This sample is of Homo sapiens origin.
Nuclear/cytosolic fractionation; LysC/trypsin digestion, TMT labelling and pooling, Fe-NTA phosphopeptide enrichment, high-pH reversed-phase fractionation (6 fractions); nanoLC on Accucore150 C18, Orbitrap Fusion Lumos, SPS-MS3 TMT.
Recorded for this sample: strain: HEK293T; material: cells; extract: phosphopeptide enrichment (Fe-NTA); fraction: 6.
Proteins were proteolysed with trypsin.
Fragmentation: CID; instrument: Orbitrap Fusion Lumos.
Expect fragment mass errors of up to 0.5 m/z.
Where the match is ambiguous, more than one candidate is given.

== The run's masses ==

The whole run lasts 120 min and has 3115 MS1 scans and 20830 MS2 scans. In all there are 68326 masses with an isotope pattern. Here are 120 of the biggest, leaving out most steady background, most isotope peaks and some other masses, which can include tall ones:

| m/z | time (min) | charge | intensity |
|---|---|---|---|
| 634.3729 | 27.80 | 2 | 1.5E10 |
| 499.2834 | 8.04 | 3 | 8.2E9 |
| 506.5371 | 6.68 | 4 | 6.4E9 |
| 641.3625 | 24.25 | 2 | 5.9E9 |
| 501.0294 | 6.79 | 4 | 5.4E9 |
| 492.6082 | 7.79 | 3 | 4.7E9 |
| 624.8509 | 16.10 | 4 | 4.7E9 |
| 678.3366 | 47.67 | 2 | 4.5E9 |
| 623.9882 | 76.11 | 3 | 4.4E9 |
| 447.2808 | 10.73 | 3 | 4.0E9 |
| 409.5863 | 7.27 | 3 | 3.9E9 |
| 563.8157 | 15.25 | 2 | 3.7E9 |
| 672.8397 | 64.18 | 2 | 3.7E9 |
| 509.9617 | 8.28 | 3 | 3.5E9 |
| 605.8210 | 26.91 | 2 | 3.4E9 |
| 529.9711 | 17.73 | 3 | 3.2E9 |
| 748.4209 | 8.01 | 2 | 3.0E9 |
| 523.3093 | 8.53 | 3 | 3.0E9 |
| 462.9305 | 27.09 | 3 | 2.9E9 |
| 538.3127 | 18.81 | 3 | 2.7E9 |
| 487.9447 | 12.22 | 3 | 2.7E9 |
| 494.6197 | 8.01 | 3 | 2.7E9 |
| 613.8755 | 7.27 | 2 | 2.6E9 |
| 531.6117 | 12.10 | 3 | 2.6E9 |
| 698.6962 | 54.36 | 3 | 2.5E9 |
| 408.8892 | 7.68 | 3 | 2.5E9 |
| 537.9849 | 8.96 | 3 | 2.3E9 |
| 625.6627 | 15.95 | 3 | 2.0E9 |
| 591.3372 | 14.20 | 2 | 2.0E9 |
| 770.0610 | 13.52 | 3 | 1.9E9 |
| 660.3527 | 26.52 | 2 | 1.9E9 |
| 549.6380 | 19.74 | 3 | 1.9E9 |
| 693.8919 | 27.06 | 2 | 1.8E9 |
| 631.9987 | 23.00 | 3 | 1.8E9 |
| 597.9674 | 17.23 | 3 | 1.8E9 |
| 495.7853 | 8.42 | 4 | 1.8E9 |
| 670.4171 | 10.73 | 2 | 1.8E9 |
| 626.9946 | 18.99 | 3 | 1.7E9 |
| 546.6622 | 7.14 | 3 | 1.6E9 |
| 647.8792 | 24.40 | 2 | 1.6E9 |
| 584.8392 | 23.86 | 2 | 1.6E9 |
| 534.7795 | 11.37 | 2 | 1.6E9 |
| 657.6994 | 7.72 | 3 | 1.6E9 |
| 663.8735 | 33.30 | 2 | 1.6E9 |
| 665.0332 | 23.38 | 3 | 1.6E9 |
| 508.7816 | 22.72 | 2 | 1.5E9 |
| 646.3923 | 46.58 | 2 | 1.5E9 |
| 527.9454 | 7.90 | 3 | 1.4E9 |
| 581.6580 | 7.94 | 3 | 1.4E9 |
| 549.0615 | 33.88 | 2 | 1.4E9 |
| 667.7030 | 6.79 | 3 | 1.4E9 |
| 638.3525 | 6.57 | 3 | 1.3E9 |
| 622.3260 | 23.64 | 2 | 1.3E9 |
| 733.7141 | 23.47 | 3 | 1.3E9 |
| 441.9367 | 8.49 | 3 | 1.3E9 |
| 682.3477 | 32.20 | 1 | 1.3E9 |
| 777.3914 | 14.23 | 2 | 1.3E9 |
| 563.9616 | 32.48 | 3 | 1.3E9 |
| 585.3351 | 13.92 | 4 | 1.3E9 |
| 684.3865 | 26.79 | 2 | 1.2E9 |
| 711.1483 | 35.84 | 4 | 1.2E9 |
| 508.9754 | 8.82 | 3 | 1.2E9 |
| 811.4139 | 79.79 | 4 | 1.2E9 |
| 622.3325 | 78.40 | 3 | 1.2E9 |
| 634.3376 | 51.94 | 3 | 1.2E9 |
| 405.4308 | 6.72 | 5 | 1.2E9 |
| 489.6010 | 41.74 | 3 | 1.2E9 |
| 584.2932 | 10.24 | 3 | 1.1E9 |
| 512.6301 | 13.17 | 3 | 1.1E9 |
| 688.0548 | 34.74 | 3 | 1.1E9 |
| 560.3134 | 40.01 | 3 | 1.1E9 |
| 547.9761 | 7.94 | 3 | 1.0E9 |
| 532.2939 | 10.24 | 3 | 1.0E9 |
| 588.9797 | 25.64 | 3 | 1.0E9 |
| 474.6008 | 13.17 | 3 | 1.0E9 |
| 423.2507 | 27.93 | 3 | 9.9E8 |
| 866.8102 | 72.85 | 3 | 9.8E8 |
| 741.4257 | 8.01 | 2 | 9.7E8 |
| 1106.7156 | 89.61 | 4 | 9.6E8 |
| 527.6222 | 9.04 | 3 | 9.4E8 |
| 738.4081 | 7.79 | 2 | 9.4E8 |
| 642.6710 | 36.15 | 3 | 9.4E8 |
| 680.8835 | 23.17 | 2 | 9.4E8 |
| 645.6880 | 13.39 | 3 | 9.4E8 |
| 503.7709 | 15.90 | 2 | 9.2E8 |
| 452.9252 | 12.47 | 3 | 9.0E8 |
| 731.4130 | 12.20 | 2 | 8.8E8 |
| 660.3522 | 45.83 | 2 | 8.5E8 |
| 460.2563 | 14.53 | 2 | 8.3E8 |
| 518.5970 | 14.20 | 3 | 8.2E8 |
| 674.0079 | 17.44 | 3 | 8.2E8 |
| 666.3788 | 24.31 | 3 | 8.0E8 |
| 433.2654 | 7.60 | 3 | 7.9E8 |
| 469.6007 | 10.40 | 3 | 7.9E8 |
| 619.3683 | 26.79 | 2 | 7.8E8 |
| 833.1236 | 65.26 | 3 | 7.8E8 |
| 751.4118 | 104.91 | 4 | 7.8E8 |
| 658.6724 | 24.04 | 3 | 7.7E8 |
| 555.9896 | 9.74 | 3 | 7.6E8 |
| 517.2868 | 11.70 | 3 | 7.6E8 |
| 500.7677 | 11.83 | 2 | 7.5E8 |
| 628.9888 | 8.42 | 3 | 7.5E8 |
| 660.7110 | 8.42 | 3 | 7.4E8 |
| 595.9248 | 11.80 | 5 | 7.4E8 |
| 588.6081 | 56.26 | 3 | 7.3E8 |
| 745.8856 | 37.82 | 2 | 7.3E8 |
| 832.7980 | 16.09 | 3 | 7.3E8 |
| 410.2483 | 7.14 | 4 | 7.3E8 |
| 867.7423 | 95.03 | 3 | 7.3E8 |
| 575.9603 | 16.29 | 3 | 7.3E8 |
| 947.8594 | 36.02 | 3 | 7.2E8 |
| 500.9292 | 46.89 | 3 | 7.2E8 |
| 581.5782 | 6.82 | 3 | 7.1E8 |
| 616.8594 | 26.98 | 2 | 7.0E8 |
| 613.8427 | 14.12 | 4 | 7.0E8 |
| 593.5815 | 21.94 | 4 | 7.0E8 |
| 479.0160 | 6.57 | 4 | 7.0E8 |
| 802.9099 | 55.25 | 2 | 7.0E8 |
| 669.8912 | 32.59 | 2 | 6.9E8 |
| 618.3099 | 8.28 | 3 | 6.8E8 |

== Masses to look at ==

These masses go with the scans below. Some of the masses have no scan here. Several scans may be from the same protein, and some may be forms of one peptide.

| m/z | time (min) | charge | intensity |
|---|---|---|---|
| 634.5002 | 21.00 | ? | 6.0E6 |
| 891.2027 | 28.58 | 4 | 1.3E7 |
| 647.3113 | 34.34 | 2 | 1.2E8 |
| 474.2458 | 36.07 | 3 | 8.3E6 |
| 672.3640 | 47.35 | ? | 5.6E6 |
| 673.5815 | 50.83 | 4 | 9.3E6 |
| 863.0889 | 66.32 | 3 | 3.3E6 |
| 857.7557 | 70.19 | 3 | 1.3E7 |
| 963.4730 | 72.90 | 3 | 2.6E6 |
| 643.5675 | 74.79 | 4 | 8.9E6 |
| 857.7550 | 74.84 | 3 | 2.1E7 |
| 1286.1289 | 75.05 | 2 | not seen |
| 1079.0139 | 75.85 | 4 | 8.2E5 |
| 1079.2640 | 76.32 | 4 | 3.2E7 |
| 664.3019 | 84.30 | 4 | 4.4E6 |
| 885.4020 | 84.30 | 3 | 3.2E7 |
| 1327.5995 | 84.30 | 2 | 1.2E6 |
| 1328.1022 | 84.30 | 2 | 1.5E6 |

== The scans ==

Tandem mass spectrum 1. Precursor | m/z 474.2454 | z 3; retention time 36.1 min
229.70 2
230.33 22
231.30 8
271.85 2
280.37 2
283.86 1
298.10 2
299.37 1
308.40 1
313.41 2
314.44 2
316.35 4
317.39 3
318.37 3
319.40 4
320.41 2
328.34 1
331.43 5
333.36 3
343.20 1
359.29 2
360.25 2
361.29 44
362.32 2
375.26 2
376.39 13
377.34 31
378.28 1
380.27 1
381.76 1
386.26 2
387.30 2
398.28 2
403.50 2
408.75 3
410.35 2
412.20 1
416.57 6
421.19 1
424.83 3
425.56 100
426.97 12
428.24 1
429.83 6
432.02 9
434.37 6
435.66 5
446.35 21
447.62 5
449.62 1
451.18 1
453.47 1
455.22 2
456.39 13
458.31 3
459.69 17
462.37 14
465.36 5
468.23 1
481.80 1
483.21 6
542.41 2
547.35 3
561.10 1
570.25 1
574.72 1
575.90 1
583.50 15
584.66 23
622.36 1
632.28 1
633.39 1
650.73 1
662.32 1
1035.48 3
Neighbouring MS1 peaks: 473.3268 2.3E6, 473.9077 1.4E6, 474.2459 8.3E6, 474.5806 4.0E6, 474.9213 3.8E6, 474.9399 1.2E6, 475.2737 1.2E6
Match: unknown

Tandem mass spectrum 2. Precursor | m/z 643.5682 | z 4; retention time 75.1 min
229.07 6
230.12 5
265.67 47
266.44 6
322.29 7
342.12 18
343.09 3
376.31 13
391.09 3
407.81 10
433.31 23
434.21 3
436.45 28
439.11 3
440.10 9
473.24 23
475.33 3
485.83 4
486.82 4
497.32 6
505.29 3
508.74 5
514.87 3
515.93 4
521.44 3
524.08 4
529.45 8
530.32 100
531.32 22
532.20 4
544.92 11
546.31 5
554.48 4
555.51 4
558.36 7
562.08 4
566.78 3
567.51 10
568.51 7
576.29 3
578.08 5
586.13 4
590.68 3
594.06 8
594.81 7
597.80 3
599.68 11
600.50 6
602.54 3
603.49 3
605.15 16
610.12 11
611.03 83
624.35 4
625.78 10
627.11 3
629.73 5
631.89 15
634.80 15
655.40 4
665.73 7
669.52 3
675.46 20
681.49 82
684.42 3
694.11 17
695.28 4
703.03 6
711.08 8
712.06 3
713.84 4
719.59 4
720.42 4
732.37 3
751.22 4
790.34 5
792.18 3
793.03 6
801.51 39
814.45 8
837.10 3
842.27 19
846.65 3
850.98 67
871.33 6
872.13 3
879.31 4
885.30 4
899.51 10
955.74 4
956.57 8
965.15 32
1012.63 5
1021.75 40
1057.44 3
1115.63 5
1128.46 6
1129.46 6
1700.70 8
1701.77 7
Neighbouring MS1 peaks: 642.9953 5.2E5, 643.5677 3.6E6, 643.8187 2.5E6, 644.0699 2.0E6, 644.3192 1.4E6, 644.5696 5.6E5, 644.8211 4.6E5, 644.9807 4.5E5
Match: [TMT6plex]-SS[Phospho]PLGQNDNSEYVPMLPGK[TMT6plex] - 0.95; else [TMT6plex]-S[Phospho]SPLGQNDNSEYVPMLPGK[TMT6plex] - 0.05
Same sequence; the site is what is uncertain.
Source protein: Insulin receptor substrate 4 (IRS4, O14654)
Explained peaks for the first candidate: 376.31 y1 +K[TMT6plex] | 433.31 y2 +G | 530.32 y3 +P | 265.67 y3(2+) | 436.45 y6(2+) +PML | 567.51 y8(2+) +YV | 631.89 y9(2+) +E | 675.46 y10(2+) +S | 732.37 y11(2+) +N | 694.11 b4 | 751.22 b5 +G | 879.31 b6 +Q | 655.40 b10(2+) | 801.51 b12(2+) +EY | 1700.70 b13 +V | 850.98 b13(2+) | 899.51 b14(2+) +P | 965.15 b15(2+) +M | 1021.75 b16(2+) +L | 1115.63 y8-H2O | 711.08 b11-H2O(2+) | 842.27 b13-H2O(2+) or b13-NH3(2+) | 434.21 y2 13C | 531.32 y3 13C | 695.28 b4 13C | 1701.77 b13 13C

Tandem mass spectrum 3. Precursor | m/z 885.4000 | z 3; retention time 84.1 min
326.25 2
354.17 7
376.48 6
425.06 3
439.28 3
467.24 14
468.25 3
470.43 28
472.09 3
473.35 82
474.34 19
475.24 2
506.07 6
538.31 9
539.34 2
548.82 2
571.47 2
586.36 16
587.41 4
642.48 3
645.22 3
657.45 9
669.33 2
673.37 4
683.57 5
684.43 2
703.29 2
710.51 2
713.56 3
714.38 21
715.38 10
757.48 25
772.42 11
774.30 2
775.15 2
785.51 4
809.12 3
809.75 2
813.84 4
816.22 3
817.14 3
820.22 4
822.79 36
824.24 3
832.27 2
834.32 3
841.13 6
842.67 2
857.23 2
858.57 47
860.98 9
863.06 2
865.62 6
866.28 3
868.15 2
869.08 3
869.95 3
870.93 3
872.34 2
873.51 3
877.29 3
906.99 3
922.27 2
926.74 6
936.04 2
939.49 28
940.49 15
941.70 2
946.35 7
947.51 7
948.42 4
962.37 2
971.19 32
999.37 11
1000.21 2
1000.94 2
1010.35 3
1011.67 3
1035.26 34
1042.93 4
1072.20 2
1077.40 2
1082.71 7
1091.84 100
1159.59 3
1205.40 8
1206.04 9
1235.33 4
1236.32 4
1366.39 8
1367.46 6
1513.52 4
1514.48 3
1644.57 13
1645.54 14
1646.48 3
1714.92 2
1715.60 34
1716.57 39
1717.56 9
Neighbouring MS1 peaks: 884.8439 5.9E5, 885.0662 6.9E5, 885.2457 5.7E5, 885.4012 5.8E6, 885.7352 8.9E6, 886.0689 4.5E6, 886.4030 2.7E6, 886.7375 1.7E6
Match: [TMT6plex]-DNDSESDY[Phospho]MFMAPGAGAIPK[TMT6plex] - 0.65; else [TMT6plex]-DNDSES[Phospho]DYMFMAPGAGAIPK[TMT6plex] - 0.15; else [TMT6plex]-DNDS[Phospho]ESDYMFMAPGAGAIPK[TMT6plex] - 0.15
Same sequence; the site is what is uncertain.
Source protein: Insulin receptor substrate 4 (IRS4, O14654)
Explained peaks for the first candidate: 473.35 y2 +PK[TMT6plex] | 586.36 y3 +I | 657.45 y4 +A | 714.38 y5 +G | 785.51 y6 +A | 939.49 y8 +PG | 470.43 y8(2+) | 571.47 y10(2+) +MA | 710.51 y12(2+) +MF | 877.29 b6 | 1235.33 b8 +DY[Phospho] | 1366.39 b9 +M | 1513.52 b10 +F | 757.48 b10(2+) | 1644.57 b11 +M | 822.79 b11(2+) | 1715.60 b12 +A | 858.57 b12(2+) | 906.99 b13(2+) +P | 971.19 b15(2+) +GA | 999.37 b16(2+) +G | 1035.26 b17(2+) +A | 1091.84 b18(2+) +I | 772.42 b5-H2O | 474.34 y2 13C | 587.41 y3 13C | 715.38 y5 13C | 940.49 y8 13C | 1236.32 b8 13C | 1367.46 b9 13C | 1514.48 b10 13C | 1645.54 b11 13C | 1716.57 b12 13C

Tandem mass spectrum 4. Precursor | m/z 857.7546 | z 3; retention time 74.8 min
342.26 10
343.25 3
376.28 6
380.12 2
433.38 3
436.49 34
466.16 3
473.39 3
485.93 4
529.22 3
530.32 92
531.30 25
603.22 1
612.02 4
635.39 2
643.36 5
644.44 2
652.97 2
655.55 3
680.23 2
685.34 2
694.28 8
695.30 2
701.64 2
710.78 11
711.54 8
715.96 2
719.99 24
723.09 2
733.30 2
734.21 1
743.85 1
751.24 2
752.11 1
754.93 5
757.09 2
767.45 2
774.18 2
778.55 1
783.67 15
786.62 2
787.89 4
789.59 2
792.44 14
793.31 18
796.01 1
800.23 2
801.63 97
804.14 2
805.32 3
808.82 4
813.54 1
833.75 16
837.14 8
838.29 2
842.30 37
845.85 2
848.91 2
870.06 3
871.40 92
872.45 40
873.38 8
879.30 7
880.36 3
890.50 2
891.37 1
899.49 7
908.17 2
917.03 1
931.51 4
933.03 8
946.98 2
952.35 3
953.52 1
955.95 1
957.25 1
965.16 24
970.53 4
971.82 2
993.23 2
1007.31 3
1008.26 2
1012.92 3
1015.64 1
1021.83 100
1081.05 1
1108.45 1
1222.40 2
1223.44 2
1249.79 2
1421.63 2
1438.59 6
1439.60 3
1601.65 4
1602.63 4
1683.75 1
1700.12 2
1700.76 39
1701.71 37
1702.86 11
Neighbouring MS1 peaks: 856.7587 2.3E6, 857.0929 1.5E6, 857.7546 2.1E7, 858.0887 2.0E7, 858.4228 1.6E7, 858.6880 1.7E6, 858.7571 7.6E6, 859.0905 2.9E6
Same neutral mass as scan 2, at another charge and at about the same time. Recurring here: that scan's b13, b14(2+), b15(2+), b16(2+), y1, y2, y3 and y6(2+).
Match: [TMT6plex]-SS[Phospho]PLGQNDNSEYVPMLPGK[TMT6plex] - 0.85; else [TMT6plex]-S[Phospho]SPLGQNDNSEYVPMLPGK[TMT6plex] - 0.10
Same sequence; the site is what is uncertain.
Source protein: Insulin receptor substrate 4 (IRS4, O14654)
Explained peaks for the first candidate: 376.28 y1 +K[TMT6plex] | 433.38 y2 +G | 530.32 y3 +P | 643.36 y4 +L | 871.40 y6 +PM | 436.49 y6(2+) | 970.53 y7 +V | 485.93 y7(2+) | 694.28 b4 | 879.30 b6 +GQ | 993.23 b7 +N | 1222.40 b9 +DN | 612.02 b9(2+) | 1438.59 b11 +SE | 719.99 b11(2+) | 1601.65 b12 +Y | 801.63 b12(2+) | 1700.76 b13 +V | 899.49 b14(2+) +P | 965.16 b15(2+) +M | 1021.83 b16(2+) +L | 466.16 b2-H2O | 1421.63 b11-NH3 | 710.78 b11-H2O(2+) | 792.44 b12-H2O(2+) | 1602.63 b13-H3PO4 | 531.30 y3 13C | 644.44 y4 13C | 695.30 b4 13C | 872.45 y6 13C | 880.36 b6 13C | 1223.44 b9 13C | 1439.60 b11 13C | 1701.71 b13 13C

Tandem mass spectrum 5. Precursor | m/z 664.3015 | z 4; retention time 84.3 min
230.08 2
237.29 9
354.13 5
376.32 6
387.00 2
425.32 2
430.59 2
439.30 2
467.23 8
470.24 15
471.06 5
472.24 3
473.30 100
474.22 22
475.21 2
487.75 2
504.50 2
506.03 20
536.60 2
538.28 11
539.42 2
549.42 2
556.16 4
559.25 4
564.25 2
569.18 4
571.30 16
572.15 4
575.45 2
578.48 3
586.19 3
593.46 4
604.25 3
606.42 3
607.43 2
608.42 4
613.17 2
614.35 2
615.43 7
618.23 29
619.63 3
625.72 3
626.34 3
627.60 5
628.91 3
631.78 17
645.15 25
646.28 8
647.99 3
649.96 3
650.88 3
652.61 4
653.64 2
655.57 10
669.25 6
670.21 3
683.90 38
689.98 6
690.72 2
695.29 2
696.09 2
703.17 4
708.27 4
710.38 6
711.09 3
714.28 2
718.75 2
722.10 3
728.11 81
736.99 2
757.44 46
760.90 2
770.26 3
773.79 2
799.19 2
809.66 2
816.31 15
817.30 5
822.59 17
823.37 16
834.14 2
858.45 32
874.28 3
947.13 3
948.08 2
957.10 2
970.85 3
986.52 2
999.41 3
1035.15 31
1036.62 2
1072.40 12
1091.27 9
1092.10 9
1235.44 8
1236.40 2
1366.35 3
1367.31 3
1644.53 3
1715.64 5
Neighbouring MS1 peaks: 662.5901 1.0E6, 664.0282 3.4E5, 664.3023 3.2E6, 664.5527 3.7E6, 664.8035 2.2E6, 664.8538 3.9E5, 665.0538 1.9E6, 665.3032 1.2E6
Match: [TMT6plex]-DNDS[Phospho]ESDYMFMAPGAGAIPK[TMT6plex] - 0.75; else [TMT6plex]-DNDSES[Phospho]DYMFMAPGAGAIPK[TMT6plex] - 0.25
Same sequence; the site is what is uncertain.
Source protein: Insulin receptor substrate 4 (IRS4, O14654)
Explained peaks for the first candidate: 376.32 y1 +K[TMT6plex] | 473.30 y2 +P | 237.29 y2(2+) | 506.03 y9(2+) | 571.30 y10(2+) +M | 645.15 y11(2+) +F | 710.38 y12(2+) +M | 1072.40 b7 | 1235.44 b8 +Y | 618.23 b8(2+) | 1366.35 b9 +M | 683.90 b9(2+) | 757.44 b10(2+) +F | 1644.53 b11 +M | 822.59 b11(2+) | 1715.64 b12 +A | 858.45 b12(2+) | 970.85 b15(2+) +PGA | 999.41 b16(2+) +G | 1035.15 b17(2+) +A | 708.27 b10-H3PO4(2+) | 470.24 y8(2+) or b6-H2O(2+) | 1091.27 b19-H3PO4(2+) or b18(2+) | 474.22 y2 13C | 1236.40 b8 13C | 1367.31 b9 13C

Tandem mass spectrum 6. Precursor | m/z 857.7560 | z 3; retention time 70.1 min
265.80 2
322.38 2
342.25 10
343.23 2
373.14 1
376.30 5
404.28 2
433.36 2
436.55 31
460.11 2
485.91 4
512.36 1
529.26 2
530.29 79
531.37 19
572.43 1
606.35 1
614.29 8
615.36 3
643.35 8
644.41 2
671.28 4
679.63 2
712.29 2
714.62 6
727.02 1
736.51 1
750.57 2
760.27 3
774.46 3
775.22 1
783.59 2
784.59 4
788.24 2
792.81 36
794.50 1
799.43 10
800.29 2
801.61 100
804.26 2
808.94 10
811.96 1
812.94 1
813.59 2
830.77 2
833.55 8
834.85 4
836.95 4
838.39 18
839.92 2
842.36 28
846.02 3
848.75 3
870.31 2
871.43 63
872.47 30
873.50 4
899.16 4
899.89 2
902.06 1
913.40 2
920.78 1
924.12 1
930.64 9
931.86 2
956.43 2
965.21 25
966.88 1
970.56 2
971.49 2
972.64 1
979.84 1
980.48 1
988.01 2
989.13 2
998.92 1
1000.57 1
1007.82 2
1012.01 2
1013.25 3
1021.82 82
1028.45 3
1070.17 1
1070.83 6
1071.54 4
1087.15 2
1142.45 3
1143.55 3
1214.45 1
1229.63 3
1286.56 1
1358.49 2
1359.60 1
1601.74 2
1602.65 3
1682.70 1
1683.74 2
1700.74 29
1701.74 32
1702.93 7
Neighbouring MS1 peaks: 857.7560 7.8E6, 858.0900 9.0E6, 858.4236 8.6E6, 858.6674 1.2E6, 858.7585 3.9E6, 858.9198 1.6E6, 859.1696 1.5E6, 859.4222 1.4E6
Same neutral mass as scan 2, at another charge, but 5 min earlier. A modification may sit on another residue here, which would move the fragments between the two sites. Recurring here: scan 2's b12(2+), b13, b14(2+), b15(2+), b16(2+), y1, y3 and y6(2+).
Match: [TMT6plex]-SSPLGQNDNSEY[Phospho]VPMLPGK[TMT6plex] - 0.80; else [TMT6plex]-SSPLGQNDNS[Phospho]EYVPMLPGK[TMT6plex] - 0.20
Same sequence; the site is what is uncertain.
Source protein: Insulin receptor substrate 4 (IRS4, O14654)
Explained peaks for the first candidate: 376.30 y1 +K[TMT6plex] | 530.29 y3 +PG | 643.35 y4 +L | 774.46 y5 +M | 871.43 y6 +P | 436.55 y6(2+) | 970.56 y7 +V | 485.91 y7(2+) | 614.29 b4 | 799.43 b6 +GQ | 913.40 b7 +N | 1028.45 b8 +D | 1142.45 b9 +N | 1229.63 b10 +S | 1358.49 b11 +E | 1601.74 b12 +Y[Phospho] | 801.61 b12(2+) | 1700.74 b13 +V | 899.89 b14(2+) +P | 965.21 b15(2+) +M | 1021.82 b16(2+) +L | 792.81 b12-H2O(2+) | 1683.74 b13-NH3 | 842.36 b13-H2O(2+) or b13-NH3(2+) | 531.37 y3 13C | 644.41 y4 13C | 800.29 b6 13C | 872.47 y6 13C | 1359.60 b11 13C | 1602.65 b12 13C | 1701.74 b13 13C

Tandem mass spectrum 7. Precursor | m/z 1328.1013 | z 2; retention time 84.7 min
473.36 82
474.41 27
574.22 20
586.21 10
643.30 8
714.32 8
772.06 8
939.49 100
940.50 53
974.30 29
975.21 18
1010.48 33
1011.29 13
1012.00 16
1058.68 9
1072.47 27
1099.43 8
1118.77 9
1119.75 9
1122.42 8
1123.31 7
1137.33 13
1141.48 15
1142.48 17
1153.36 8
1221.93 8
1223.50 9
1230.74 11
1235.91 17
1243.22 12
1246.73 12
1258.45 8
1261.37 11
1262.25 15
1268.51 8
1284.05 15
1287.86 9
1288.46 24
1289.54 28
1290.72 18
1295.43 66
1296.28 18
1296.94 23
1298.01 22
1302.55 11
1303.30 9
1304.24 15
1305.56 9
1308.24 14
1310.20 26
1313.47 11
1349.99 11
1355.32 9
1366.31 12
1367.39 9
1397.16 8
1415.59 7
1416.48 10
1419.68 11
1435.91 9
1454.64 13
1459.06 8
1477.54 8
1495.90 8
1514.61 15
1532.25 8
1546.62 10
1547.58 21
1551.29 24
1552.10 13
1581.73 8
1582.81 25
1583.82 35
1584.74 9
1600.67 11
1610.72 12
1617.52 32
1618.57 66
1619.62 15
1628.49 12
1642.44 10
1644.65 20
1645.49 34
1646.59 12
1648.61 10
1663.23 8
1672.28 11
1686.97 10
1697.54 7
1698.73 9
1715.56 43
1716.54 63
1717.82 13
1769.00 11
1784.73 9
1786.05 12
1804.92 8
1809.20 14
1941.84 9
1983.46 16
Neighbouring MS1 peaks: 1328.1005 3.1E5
Match: [TMT6plex]-DNDS[Phospho]ESDYMFMAPGAGAIPK[TMT6plex] isolated at M+1 - 0.70; else [TMT6plex]-DNDSES[Phospho]DYMFMAPGAGAIPK[TMT6plex] isolated at M+1 - 0.30
Same sequence; the site is what is uncertain.
Source protein: Insulin receptor substrate 4 (IRS4, O14654)
Explained peaks for the first candidate: 473.36 y2 +PK[TMT6plex] | 586.21 y3 +I | 714.32 y5 +GA | 939.49 y8 +PGA | 1010.48 y9 +A | 1141.48 y10 +M | 1419.68 y12 +MF | 1582.81 y13 +Y | 1784.73 y15 +SD | 574.22 b3 +[TMT6plex]-DND | 1072.47 b7 | 1366.31 b9 +YM | 1644.65 b11 +FM | 1715.56 b12 +A | 643.30 b4-H3PO4 | 772.06 b5-H3PO4 | 974.30 b7-H3PO4 | 1137.33 b8-H3PO4 | 1268.51 b9-H3PO4 | 1415.59 b10-H3PO4 | 1546.62 b11-H3PO4 | 1617.52 b12-H3PO4 | 1697.54 b12-H2O | 474.41 y2 13C | 940.50 y8 13C | 975.21 b7-H3PO4 13C | 1011.29 y9 13C | 1367.39 b9 13C

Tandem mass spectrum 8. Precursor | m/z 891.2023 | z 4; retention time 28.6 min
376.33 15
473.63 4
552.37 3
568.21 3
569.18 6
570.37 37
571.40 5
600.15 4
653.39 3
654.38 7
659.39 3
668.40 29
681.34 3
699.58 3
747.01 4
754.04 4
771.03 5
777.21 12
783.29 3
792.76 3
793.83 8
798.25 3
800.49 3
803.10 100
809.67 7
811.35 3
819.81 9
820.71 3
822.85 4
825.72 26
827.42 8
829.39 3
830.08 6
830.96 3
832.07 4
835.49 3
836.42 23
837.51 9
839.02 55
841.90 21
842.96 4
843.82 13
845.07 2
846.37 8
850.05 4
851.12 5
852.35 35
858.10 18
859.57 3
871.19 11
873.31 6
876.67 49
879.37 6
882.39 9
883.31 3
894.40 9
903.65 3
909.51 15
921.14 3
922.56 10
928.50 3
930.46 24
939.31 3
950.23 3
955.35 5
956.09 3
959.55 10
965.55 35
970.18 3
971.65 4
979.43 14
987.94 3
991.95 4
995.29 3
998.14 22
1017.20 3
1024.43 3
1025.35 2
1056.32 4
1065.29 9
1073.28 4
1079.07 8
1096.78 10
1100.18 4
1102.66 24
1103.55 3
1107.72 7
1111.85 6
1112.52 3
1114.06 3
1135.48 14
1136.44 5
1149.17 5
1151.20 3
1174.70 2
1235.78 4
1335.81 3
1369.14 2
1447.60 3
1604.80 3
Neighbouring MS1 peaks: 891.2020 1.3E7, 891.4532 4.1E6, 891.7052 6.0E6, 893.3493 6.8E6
Match: [TMT6plex]-PSGEGSFSK[TMT6plex]PGDGGS[Phospho]PSK[TMT6plex]PSDHEPPK[TMT6plex] - 0.98
Source protein: Insulin receptor substrate 4 (IRS4, O14654)
Explained peaks: 376.33 y1 +K[TMT6plex] | 570.37 y3 +PP | 836.42 y5 +HE | 1135.48 y8 +PSD | 839.02 y11(2+) +PSK[TMT6plex] | 979.43 y14(2+) +GGS[Phospho] | 1114.06 y17(2+) +PGD | 600.15 b4 | 1335.81 b9 | 668.40 b9(2+) | 1604.80 b12 +PGD | 803.10 b12(2+) | 991.95 b16(2+) | 871.19 b20(3+) | 909.51 b21(3+) +D | 552.37 y3-H2O | 681.34 y4-H2O | 930.46 y14-H3PO4(2+) | 894.40 b15-H3PO4(2+) | 777.21 b18-H3PO4(3+) | 1447.60 b23-H3PO4(2+) | 965.55 b23-H3PO4(3+) | 922.56 y12(2+) or b22-H3PO4(3+) | 998.14 b23(3+) or b24-H3PO4(3+) | 1065.29 y17-H3PO4(2+) or y16(2+) | 571.40 y3 13C | 837.51 y5 13C | 1136.44 y8 13C

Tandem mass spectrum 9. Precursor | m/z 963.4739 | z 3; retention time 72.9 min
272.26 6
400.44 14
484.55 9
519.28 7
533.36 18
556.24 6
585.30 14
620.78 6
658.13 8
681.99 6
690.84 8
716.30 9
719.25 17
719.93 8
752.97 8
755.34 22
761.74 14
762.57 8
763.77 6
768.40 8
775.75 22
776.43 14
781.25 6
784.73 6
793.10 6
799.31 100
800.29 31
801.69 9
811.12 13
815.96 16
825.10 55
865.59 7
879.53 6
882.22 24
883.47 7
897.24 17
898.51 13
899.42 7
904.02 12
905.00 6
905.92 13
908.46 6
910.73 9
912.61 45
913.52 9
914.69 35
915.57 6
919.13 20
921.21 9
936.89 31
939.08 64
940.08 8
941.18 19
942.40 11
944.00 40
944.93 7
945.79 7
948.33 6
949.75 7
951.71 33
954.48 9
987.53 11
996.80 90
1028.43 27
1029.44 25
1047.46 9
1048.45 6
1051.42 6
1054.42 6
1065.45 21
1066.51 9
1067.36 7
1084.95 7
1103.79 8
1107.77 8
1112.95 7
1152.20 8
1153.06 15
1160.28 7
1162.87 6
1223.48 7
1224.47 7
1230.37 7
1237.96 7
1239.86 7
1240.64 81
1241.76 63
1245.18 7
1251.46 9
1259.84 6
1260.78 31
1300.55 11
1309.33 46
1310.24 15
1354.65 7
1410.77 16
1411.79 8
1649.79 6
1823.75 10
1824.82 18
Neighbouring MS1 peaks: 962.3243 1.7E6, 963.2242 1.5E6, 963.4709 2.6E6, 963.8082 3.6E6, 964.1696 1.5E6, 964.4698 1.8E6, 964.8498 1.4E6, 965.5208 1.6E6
Match: [TMT6plex]-RESNT[Phospho]PAPSTQGLPDSWGIIAEPR - 0.80; else [TMT6plex]-RES[Phospho]NTPAPSTQGLPDSWGIIAEPR - 0.15
Same sequence; the site is what is uncertain.
Source protein: Insulin receptor substrate 4 (IRS4, O14654)
Explained peaks for the first candidate: 272.26 y2 +PR | 585.30 y5 +IAE | 755.34 y7 +GI | 941.18 y8 +W | 1028.43 y9 +S | 1240.64 y11 +PD | 620.78 y11(2+) | 1410.77 y13 +GL | 1823.75 y17 | 912.61 y17(2+) | 996.80 y19(2+) +PA | 716.30 b4 | 897.24 b5 +T[Phospho] | 1065.45 b7 +PA | 533.36 b7(2+) | 768.40 b12(2+) | 825.10 b13(2+) +L | 1309.33 b22(2+) | 1223.48 y11-NH3 | 939.08 y18-H2O(2+) | 987.53 y19-H2O(2+) | 799.31 b5-H3PO4 | 400.44 b5-H3PO4(2+) | 484.55 b7-H3PO4(2+) | 690.84 b11-H3PO4(2+) | 719.25 b12-H3PO4(2+) | 775.75 b13-H3PO4(2+) | 815.96 b13-H2O(2+) | 882.22 b15-H3PO4(2+) | 1103.79 b19-H3PO4(2+) | 1160.28 b20-H3PO4(2+) | 1047.46 b7-H2O or b18-H3PO4(2+) | 1300.55 b22-NH3(2+) or b22-H2O(2+) | 800.29 b5-H3PO4 13C | 1066.51 b7 13C | 1224.47 y11-NH3 13C | 1241.76 y11 13C | 1411.79 y13 13C

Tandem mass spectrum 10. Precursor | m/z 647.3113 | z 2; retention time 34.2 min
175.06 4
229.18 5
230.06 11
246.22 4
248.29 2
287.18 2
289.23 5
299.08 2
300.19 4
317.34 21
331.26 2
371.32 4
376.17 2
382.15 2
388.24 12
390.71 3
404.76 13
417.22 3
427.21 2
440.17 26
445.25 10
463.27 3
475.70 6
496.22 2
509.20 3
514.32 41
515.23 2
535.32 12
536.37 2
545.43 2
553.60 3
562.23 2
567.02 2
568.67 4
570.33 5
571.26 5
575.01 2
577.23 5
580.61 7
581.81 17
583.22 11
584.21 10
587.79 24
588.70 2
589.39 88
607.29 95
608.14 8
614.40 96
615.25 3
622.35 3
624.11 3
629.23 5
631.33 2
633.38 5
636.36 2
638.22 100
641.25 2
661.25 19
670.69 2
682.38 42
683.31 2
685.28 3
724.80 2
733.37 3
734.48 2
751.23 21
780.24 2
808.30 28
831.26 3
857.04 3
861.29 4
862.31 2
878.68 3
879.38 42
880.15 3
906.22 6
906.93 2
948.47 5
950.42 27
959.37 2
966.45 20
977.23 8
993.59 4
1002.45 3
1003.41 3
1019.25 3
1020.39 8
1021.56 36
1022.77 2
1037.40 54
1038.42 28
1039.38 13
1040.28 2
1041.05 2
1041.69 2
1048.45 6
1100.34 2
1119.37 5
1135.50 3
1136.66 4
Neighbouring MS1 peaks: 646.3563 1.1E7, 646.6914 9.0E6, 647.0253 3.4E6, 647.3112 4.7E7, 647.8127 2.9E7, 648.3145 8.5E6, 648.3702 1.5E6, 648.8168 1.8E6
Match: [TMT6plex]-SQS[Phospho]FFAAAR - 0.90; else [TMT6plex]-S[Phospho]QSFFAAAR - 0.10
Same sequence; the site is what is uncertain.
Source protein: Insulin receptor substrate 4 (IRS4, O14654)
Explained peaks for the first candidate: 175.06 y1 +R | 246.22 y2 +A | 388.24 y4 +AA | 535.32 y5 +F | 682.38 y6 +F | 445.25 b2 +[TMT6plex]-SQ | 1048.45 b7 | 229.18 y2-NH3 | 300.19 y3-NH3 | 371.32 y4-NH3 | 427.21 b2-H2O | 514.32 b3-H3PO4 | 661.25 b4-H3PO4 | 808.30 b5-H3PO4 | 950.42 b7-H3PO4 | 1021.56 b8-H3PO4 | 289.23 a1 | 417.22 a2 | 317.34 y3 or b1 | 879.38 y8-H3PO4 or b6-H3PO4 | 638.22 parent-H2O(2+) | 515.23 b3-H3PO4 13C | 536.37 y5 13C | 683.31 y6 13C

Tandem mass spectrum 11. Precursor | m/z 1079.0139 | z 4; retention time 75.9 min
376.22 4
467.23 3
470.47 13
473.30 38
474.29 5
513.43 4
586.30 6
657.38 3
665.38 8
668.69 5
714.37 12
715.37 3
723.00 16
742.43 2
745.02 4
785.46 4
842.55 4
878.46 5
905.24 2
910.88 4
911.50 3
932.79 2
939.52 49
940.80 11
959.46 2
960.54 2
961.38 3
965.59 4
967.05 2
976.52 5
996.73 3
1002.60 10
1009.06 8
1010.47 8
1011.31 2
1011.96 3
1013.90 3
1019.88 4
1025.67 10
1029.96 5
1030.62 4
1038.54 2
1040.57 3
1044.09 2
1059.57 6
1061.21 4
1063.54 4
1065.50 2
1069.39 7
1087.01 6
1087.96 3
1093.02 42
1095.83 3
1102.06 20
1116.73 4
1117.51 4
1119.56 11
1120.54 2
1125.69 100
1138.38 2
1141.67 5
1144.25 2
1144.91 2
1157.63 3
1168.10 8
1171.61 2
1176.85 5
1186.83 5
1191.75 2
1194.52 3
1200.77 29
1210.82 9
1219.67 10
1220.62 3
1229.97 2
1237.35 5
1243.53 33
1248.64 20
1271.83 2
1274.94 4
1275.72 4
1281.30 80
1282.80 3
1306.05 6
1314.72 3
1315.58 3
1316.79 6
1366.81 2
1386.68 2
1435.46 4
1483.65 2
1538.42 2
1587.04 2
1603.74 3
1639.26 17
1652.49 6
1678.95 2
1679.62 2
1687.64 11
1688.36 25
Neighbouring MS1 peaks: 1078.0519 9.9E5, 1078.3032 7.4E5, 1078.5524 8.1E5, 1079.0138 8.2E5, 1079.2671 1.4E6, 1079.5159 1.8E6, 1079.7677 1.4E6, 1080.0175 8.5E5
Match: [TMT6plex]-APDTNK[TMT6plex]EDDSK[TMT6plex]DNDSES[Phospho]DYMFMAPGAGAIPK[TMT6plex] - 0.40; else [TMT6plex]-APDTNK[TMT6plex]EDDSK[TMT6plex]DNDS[Phospho]ESDYMFMAPGAGAIPK[TMT6plex] - 0.30; else [TMT6plex]-APDTNK[TMT6plex]EDDSK[TMT6plex]DNDSESDY[Phospho]MFMAPGAGAIPK[TMT6plex] - 0.25
Same sequence; the site is what is uncertain.
Source protein: Insulin receptor substrate 4 (IRS4, O14654)
Explained peaks for the first candidate: 376.22 y1 +K[TMT6plex] | 473.30 y2 +P | 657.38 y4 +AI | 714.37 y5 +G | 785.46 y6 +A | 842.55 y7 +G | 939.52 y8 +P | 470.47 y8(2+) | 1010.47 y9 +A | 1141.67 y10 +M | 665.38 b8(2+) | 723.00 b9(2+) +D | 1002.60 b12(2+) +SK[TMT6plex]D | 1009.06 b20(3+) | 1102.06 b22(3+) +FM | 1125.69 b23(3+) +A | 1200.77 b26(3+) +PGA | 1219.67 b27(3+) +G | 1243.53 b28(3+) +A | 1281.30 b29(3+) +I | 1025.67 b21-H3PO4(3+) | 1093.02 b23-H3PO4(3+) | 1168.10 b26-H3PO4(3+) | 1210.82 b28-H3PO4(3+) | 1687.64 b23(2+) or b24-H3PO4(2+) | 474.29 y2 13C | 715.37 y5 13C | 1011.31 y9 13C

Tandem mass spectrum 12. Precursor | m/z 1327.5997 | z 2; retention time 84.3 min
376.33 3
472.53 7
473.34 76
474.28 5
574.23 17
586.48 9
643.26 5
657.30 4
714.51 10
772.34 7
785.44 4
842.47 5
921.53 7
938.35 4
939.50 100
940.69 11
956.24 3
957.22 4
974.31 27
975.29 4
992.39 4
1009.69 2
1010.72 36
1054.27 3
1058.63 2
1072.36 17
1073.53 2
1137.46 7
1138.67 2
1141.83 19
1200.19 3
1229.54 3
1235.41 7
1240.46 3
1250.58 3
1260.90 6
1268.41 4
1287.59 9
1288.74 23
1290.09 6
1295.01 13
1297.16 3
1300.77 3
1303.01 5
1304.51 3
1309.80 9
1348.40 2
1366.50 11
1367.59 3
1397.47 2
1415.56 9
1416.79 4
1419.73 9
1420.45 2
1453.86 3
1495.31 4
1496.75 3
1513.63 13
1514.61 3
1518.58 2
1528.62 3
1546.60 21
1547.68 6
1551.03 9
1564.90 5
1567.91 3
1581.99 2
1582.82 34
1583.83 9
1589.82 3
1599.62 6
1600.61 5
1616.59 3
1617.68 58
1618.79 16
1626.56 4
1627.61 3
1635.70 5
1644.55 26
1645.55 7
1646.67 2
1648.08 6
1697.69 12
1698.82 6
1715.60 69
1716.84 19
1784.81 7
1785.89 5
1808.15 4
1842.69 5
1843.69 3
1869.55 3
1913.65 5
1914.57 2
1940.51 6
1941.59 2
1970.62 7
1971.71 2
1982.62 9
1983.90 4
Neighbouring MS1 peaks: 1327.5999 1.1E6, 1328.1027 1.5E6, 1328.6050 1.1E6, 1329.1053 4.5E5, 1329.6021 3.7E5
Match: [TMT6plex]-DNDS[Phospho]ESDYMFMAPGAGAIPK[TMT6plex] - 0.95
Source protein: Insulin receptor substrate 4 (IRS4, O14654)
Explained peaks: 376.33 y1 +K[TMT6plex] | 473.34 y2 +P | 586.48 y3 +I | 714.51 y5 +GA | 785.44 y6 +A | 842.47 y7 +G | 939.50 y8 +P | 1010.72 y9 +A | 1141.83 y10 +M | 1288.74 y11 +F | 1419.73 y12 +M | 1582.82 y13 +Y | 574.23 b3 +[TMT6plex]-DND | 1072.36 b7 | 1235.41 b8 +Y | 1366.50 b9 +M | 1513.63 b10 +F | 1644.55 b11 +M | 1715.60 b12 +A | 1869.55 b14 +PG | 921.53 y8-H2O | 643.26 b4-H3PO4 | 772.34 b5-H3PO4 | 974.31 b7-H3PO4 | 1054.27 b7-H2O | 1137.46 b8-H3PO4 | 1268.41 b9-H3PO4 | 1348.40 b9-H2O | 1415.56 b10-H3PO4 | 1546.60 b11-H3PO4 | 1626.56 b11-H2O | 1617.68 b12-H3PO4 | 1842.69 b15-H3PO4 | 1616.59 a11 | 1697.69 b12-H2O or y14 | 474.28 y2 13C | 940.69 y8 13C | 975.29 b7-H3PO4 13C | 1073.53 b7 13C | 1367.59 b9 13C | 1514.61 b10 13C | 1547.68 b11-H3PO4 13C | 1583.83 y13 13C | 1618.79 b12-H3PO4 13C | 1645.55 b11 13C | 1843.69 b15-H3PO4 13C

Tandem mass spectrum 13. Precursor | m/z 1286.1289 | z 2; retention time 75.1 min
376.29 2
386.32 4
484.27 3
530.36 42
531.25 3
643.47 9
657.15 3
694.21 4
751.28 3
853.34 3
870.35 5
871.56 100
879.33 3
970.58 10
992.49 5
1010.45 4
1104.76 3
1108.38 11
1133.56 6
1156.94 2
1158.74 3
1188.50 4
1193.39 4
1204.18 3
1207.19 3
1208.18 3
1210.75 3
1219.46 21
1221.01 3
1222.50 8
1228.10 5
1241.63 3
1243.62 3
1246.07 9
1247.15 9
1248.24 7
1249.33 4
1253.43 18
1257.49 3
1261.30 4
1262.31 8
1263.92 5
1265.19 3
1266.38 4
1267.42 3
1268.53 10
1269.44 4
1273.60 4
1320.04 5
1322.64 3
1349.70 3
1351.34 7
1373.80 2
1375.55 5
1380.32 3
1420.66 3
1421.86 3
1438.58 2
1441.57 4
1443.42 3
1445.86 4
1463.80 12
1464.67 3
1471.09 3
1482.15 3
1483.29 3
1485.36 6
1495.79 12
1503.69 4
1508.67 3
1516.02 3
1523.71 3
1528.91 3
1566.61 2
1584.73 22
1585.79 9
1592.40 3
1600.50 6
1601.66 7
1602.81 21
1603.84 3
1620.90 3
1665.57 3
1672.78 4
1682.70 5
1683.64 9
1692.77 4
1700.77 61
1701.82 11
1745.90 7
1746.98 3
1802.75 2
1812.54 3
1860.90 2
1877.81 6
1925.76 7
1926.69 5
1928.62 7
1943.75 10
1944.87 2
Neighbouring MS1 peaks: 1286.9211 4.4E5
The same neutral mass as scan 2, at another charge and at about the same time. The peaks in common include scan 2's b5, b6, b13, y1 and y3.
Match: [TMT6plex]-SS[Phospho]PLGQNDNSEYVPMLPGK[TMT6plex] - 0.75; else [TMT6plex]-S[Phospho]SPLGQNDNSEYVPMLPGK[TMT6plex] - 0.25
Same sequence; the site is what is uncertain.
Source protein: Insulin receptor substrate 4 (IRS4, O14654)
Explained peaks for the first candidate: 376.29 y1 +K[TMT6plex] | 530.36 y3 +PG | 643.47 y4 +L | 871.56 y6 +PM | 970.58 y7 +V | 1133.56 y8 +Y | 1349.70 y10 +SE | 1463.80 y11 +N | 1692.77 y13 +ND | 484.27 b2 +[TMT6plex]-SS[Phospho] | 751.28 b5 +PLG | 879.33 b6 +Q | 1108.38 b8 +ND | 1222.50 b9 +N | 1438.58 b11 +SE | 1601.66 b12 +Y | 1700.77 b13 +V | 1860.90 y15-NH3 | 386.32 b2-H3PO4 | 1010.45 b8-H3PO4 | 1420.66 b11-H2O | 1503.69 b12-H3PO4 | 1584.73 b12-NH3 | 1602.81 b13-H3PO4 | 1682.70 b13-H2O | 1683.64 b13-NH3 | 1672.78 a13 | 531.25 y3 13C | 1464.67 y11 13C | 1585.79 b12-NH3 13C | 1603.84 b13-H3PO4 13C | 1701.82 b13 13C

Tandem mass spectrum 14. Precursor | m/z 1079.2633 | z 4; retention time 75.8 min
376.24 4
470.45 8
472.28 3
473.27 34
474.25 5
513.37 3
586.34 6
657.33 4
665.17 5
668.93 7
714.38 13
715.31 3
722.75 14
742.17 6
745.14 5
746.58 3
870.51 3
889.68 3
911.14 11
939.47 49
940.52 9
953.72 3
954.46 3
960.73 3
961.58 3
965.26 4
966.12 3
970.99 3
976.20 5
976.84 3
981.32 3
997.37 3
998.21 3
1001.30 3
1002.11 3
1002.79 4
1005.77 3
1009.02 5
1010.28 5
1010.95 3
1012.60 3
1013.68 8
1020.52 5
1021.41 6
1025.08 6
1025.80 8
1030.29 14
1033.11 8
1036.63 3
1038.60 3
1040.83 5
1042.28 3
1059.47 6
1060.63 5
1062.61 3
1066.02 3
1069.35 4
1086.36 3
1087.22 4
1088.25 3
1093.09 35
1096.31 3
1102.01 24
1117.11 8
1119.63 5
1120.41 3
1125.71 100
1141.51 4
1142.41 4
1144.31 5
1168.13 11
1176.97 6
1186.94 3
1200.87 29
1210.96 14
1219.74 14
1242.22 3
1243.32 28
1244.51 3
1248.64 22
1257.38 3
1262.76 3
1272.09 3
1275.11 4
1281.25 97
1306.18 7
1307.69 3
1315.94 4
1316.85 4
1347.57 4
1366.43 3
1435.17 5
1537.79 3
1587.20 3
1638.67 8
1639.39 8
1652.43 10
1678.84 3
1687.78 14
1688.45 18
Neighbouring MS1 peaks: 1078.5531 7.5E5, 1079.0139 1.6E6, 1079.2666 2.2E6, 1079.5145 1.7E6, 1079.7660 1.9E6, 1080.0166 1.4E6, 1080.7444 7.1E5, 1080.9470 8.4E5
Match: [TMT6plex]-APDTNK[TMT6plex]EDDSK[TMT6plex]DNDSES[Phospho]DYMFMAPGAGAIPK[TMT6plex] isolated at M+1 - 0.55; else [TMT6plex]-APDTNK[TMT6plex]EDDSK[TMT6plex]DNDS[Phospho]ESDYMFMAPGAGAIPK[TMT6plex] isolated at M+1 - 0.35
Same sequence; the site is what is uncertain.
Source protein: Insulin receptor substrate 4 (IRS4, O14654)
Explained peaks for the first candidate: 376.24 y1 +K[TMT6plex] | 473.27 y2 +P | 586.34 y3 +I | 657.33 y4 +A | 714.38 y5 +G | 939.47 y8 +PGA | 470.45 y8(2+) | 1141.51 y10 +MA | 997.37 y16(2+) | 1435.17 y22(2+) | 722.75 b9(2+) | 1117.11 b14(2+) | 911.14 b18(3+) | 1652.43 b22(2+) | 1102.01 b22(3+) | 1687.78 b23(2+) +A | 1125.71 b23(3+) | 1200.87 b26(3+) +PGA | 1219.74 b27(3+) +G | 1243.32 b28(3+) +A | 1281.25 b29(3+) +I | 1537.79 b21-H3PO4(2+) | 1638.67 b23-H3PO4(2+) | 1093.09 b23-H3PO4(3+) | 1168.13 b26-H3PO4(3+) | 474.25 y2 13C | 715.31 y5 13C | 940.52 y8 13C

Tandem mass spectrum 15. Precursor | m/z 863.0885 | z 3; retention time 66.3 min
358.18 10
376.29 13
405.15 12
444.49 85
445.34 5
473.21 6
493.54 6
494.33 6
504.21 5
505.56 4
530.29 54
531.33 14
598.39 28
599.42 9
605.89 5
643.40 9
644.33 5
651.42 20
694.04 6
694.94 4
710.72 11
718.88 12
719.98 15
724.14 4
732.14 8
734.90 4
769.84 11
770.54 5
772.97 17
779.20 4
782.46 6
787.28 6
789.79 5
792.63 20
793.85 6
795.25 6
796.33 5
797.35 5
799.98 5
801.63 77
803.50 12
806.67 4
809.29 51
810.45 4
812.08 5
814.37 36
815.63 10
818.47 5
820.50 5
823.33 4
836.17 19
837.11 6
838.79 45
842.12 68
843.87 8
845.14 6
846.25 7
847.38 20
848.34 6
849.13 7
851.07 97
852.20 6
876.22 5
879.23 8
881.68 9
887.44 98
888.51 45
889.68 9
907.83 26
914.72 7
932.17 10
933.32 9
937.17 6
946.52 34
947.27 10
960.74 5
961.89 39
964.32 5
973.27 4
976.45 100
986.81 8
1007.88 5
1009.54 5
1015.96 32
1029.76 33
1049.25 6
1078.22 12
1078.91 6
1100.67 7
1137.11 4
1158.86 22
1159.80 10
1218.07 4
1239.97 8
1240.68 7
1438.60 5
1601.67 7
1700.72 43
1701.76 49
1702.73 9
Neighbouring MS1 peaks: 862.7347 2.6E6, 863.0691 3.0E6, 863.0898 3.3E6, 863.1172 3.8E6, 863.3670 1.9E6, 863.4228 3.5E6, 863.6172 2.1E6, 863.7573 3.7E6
Compared with scan 2, the neutral mass is about 16.00 Da heavier. Shared peaks include that scan's b6, b12(2+), b13, b13(2+), y1 and y3. Moved by the same mass, divided by the ion's charge: scan 2's b16(2+) to 1029.76, y6(2+) to 444.49.
Match: [TMT6plex]-SS[Phospho]PLGQNDNSEYVPM[Oxidation]LPGK[TMT6plex] - 0.80
Source protein: Insulin receptor substrate 4 (IRS4, O14654), if the peptide is right
Explained peaks: 376.29 y1 +K[TMT6plex] | 530.29 y3 +PG | 643.40 y4 +L | 887.44 y6 +PM[Oxidation] | 444.49 y6(2+) | 947.27 y15(2+) | 879.23 b6 | 1438.60 b11 | 719.98 b11(2+) | 1601.67 b12 +Y | 801.63 b12(2+) | 1700.72 b13 +V | 851.07 b13(2+) | 1029.76 b16(2+) +PM[Oxidation]L | 1078.22 b17(2+) +P | 358.18 y1-H2O | 976.45 b7-NH3 | 710.72 b11-H2O(2+) | 842.12 b13-H2O(2+) | 531.33 y3 13C | 644.33 y4 13C | 888.51 y6 13C | 1701.76 b13 13C

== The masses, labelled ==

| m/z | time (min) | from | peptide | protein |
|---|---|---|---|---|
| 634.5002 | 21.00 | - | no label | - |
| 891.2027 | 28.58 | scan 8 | [TMT6plex]-PSGEGSFSK[TMT6plex]PGDGGS[Phospho]PSK[TMT6plex]PSDHEPPK[TMT6plex] | IRS4 |
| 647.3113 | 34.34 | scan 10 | [TMT6plex]-SQS[Phospho]FFAAAR (site uncertain) | IRS4 |
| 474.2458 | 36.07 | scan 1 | no label | - |
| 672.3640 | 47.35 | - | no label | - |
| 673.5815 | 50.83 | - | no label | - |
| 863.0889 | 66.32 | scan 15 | [TMT6plex]-SS[Phospho]PLGQNDNSEYVPM[Oxidation]LPGK[TMT6plex] (uncertain) | IRS4, if the peptide is right |
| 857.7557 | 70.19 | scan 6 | [TMT6plex]-SSPLGQNDNSEY[Phospho]VPMLPGK[TMT6plex] (site uncertain) | IRS4 |
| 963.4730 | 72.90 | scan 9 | [TMT6plex]-RESNT[Phospho]PAPSTQGLPDSWGIIAEPR (site uncertain) | IRS4 |
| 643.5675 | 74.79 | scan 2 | [TMT6plex]-SS[Phospho]PLGQNDNSEYVPMLPGK[TMT6plex] (site uncertain) | IRS4 |
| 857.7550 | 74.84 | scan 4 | [TMT6plex]-SS[Phospho]PLGQNDNSEYVPMLPGK[TMT6plex] (site uncertain) | IRS4 |
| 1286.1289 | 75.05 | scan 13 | [TMT6plex]-SS[Phospho]PLGQNDNSEYVPMLPGK[TMT6plex] (site uncertain) | IRS4 |
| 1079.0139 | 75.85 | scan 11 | [TMT6plex]-APDTNK[TMT6plex]EDDSK[TMT6plex]DNDSES[Phospho]DYMFMAPGAGAIPK[TMT6plex] (site uncertain) | IRS4 |
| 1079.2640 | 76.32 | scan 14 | [TMT6plex]-APDTNK[TMT6plex]EDDSK[TMT6plex]DNDSES[Phospho]DYMFMAPGAGAIPK[TMT6plex] isolated at M+1 (site uncertain) | IRS4 |
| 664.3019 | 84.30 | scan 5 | [TMT6plex]-DNDS[Phospho]ESDYMFMAPGAGAIPK[TMT6plex] (site uncertain) | IRS4 |
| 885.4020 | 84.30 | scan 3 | [TMT6plex]-DNDSESDY[Phospho]MFMAPGAGAIPK[TMT6plex] (site uncertain) | IRS4 |
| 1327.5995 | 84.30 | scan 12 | [TMT6plex]-DNDS[Phospho]ESDYMFMAPGAGAIPK[TMT6plex] | IRS4 |
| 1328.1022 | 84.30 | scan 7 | [TMT6plex]-DNDS[Phospho]ESDYMFMAPGAGAIPK[TMT6plex] isolated at M+1 (site uncertain) | IRS4 |

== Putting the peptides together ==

- Scans 2, 3, 4, 5, 6, 7, 8, 9, 10, 11, 12, 13 and 14: 6 peptides of Insulin receptor substrate 4 (IRS4, O14654). These scans cover residues 761-791, 817-835, 858-883, 929-952 and 1089-1097 of its 1257 residues. Scan 15 may belong here too.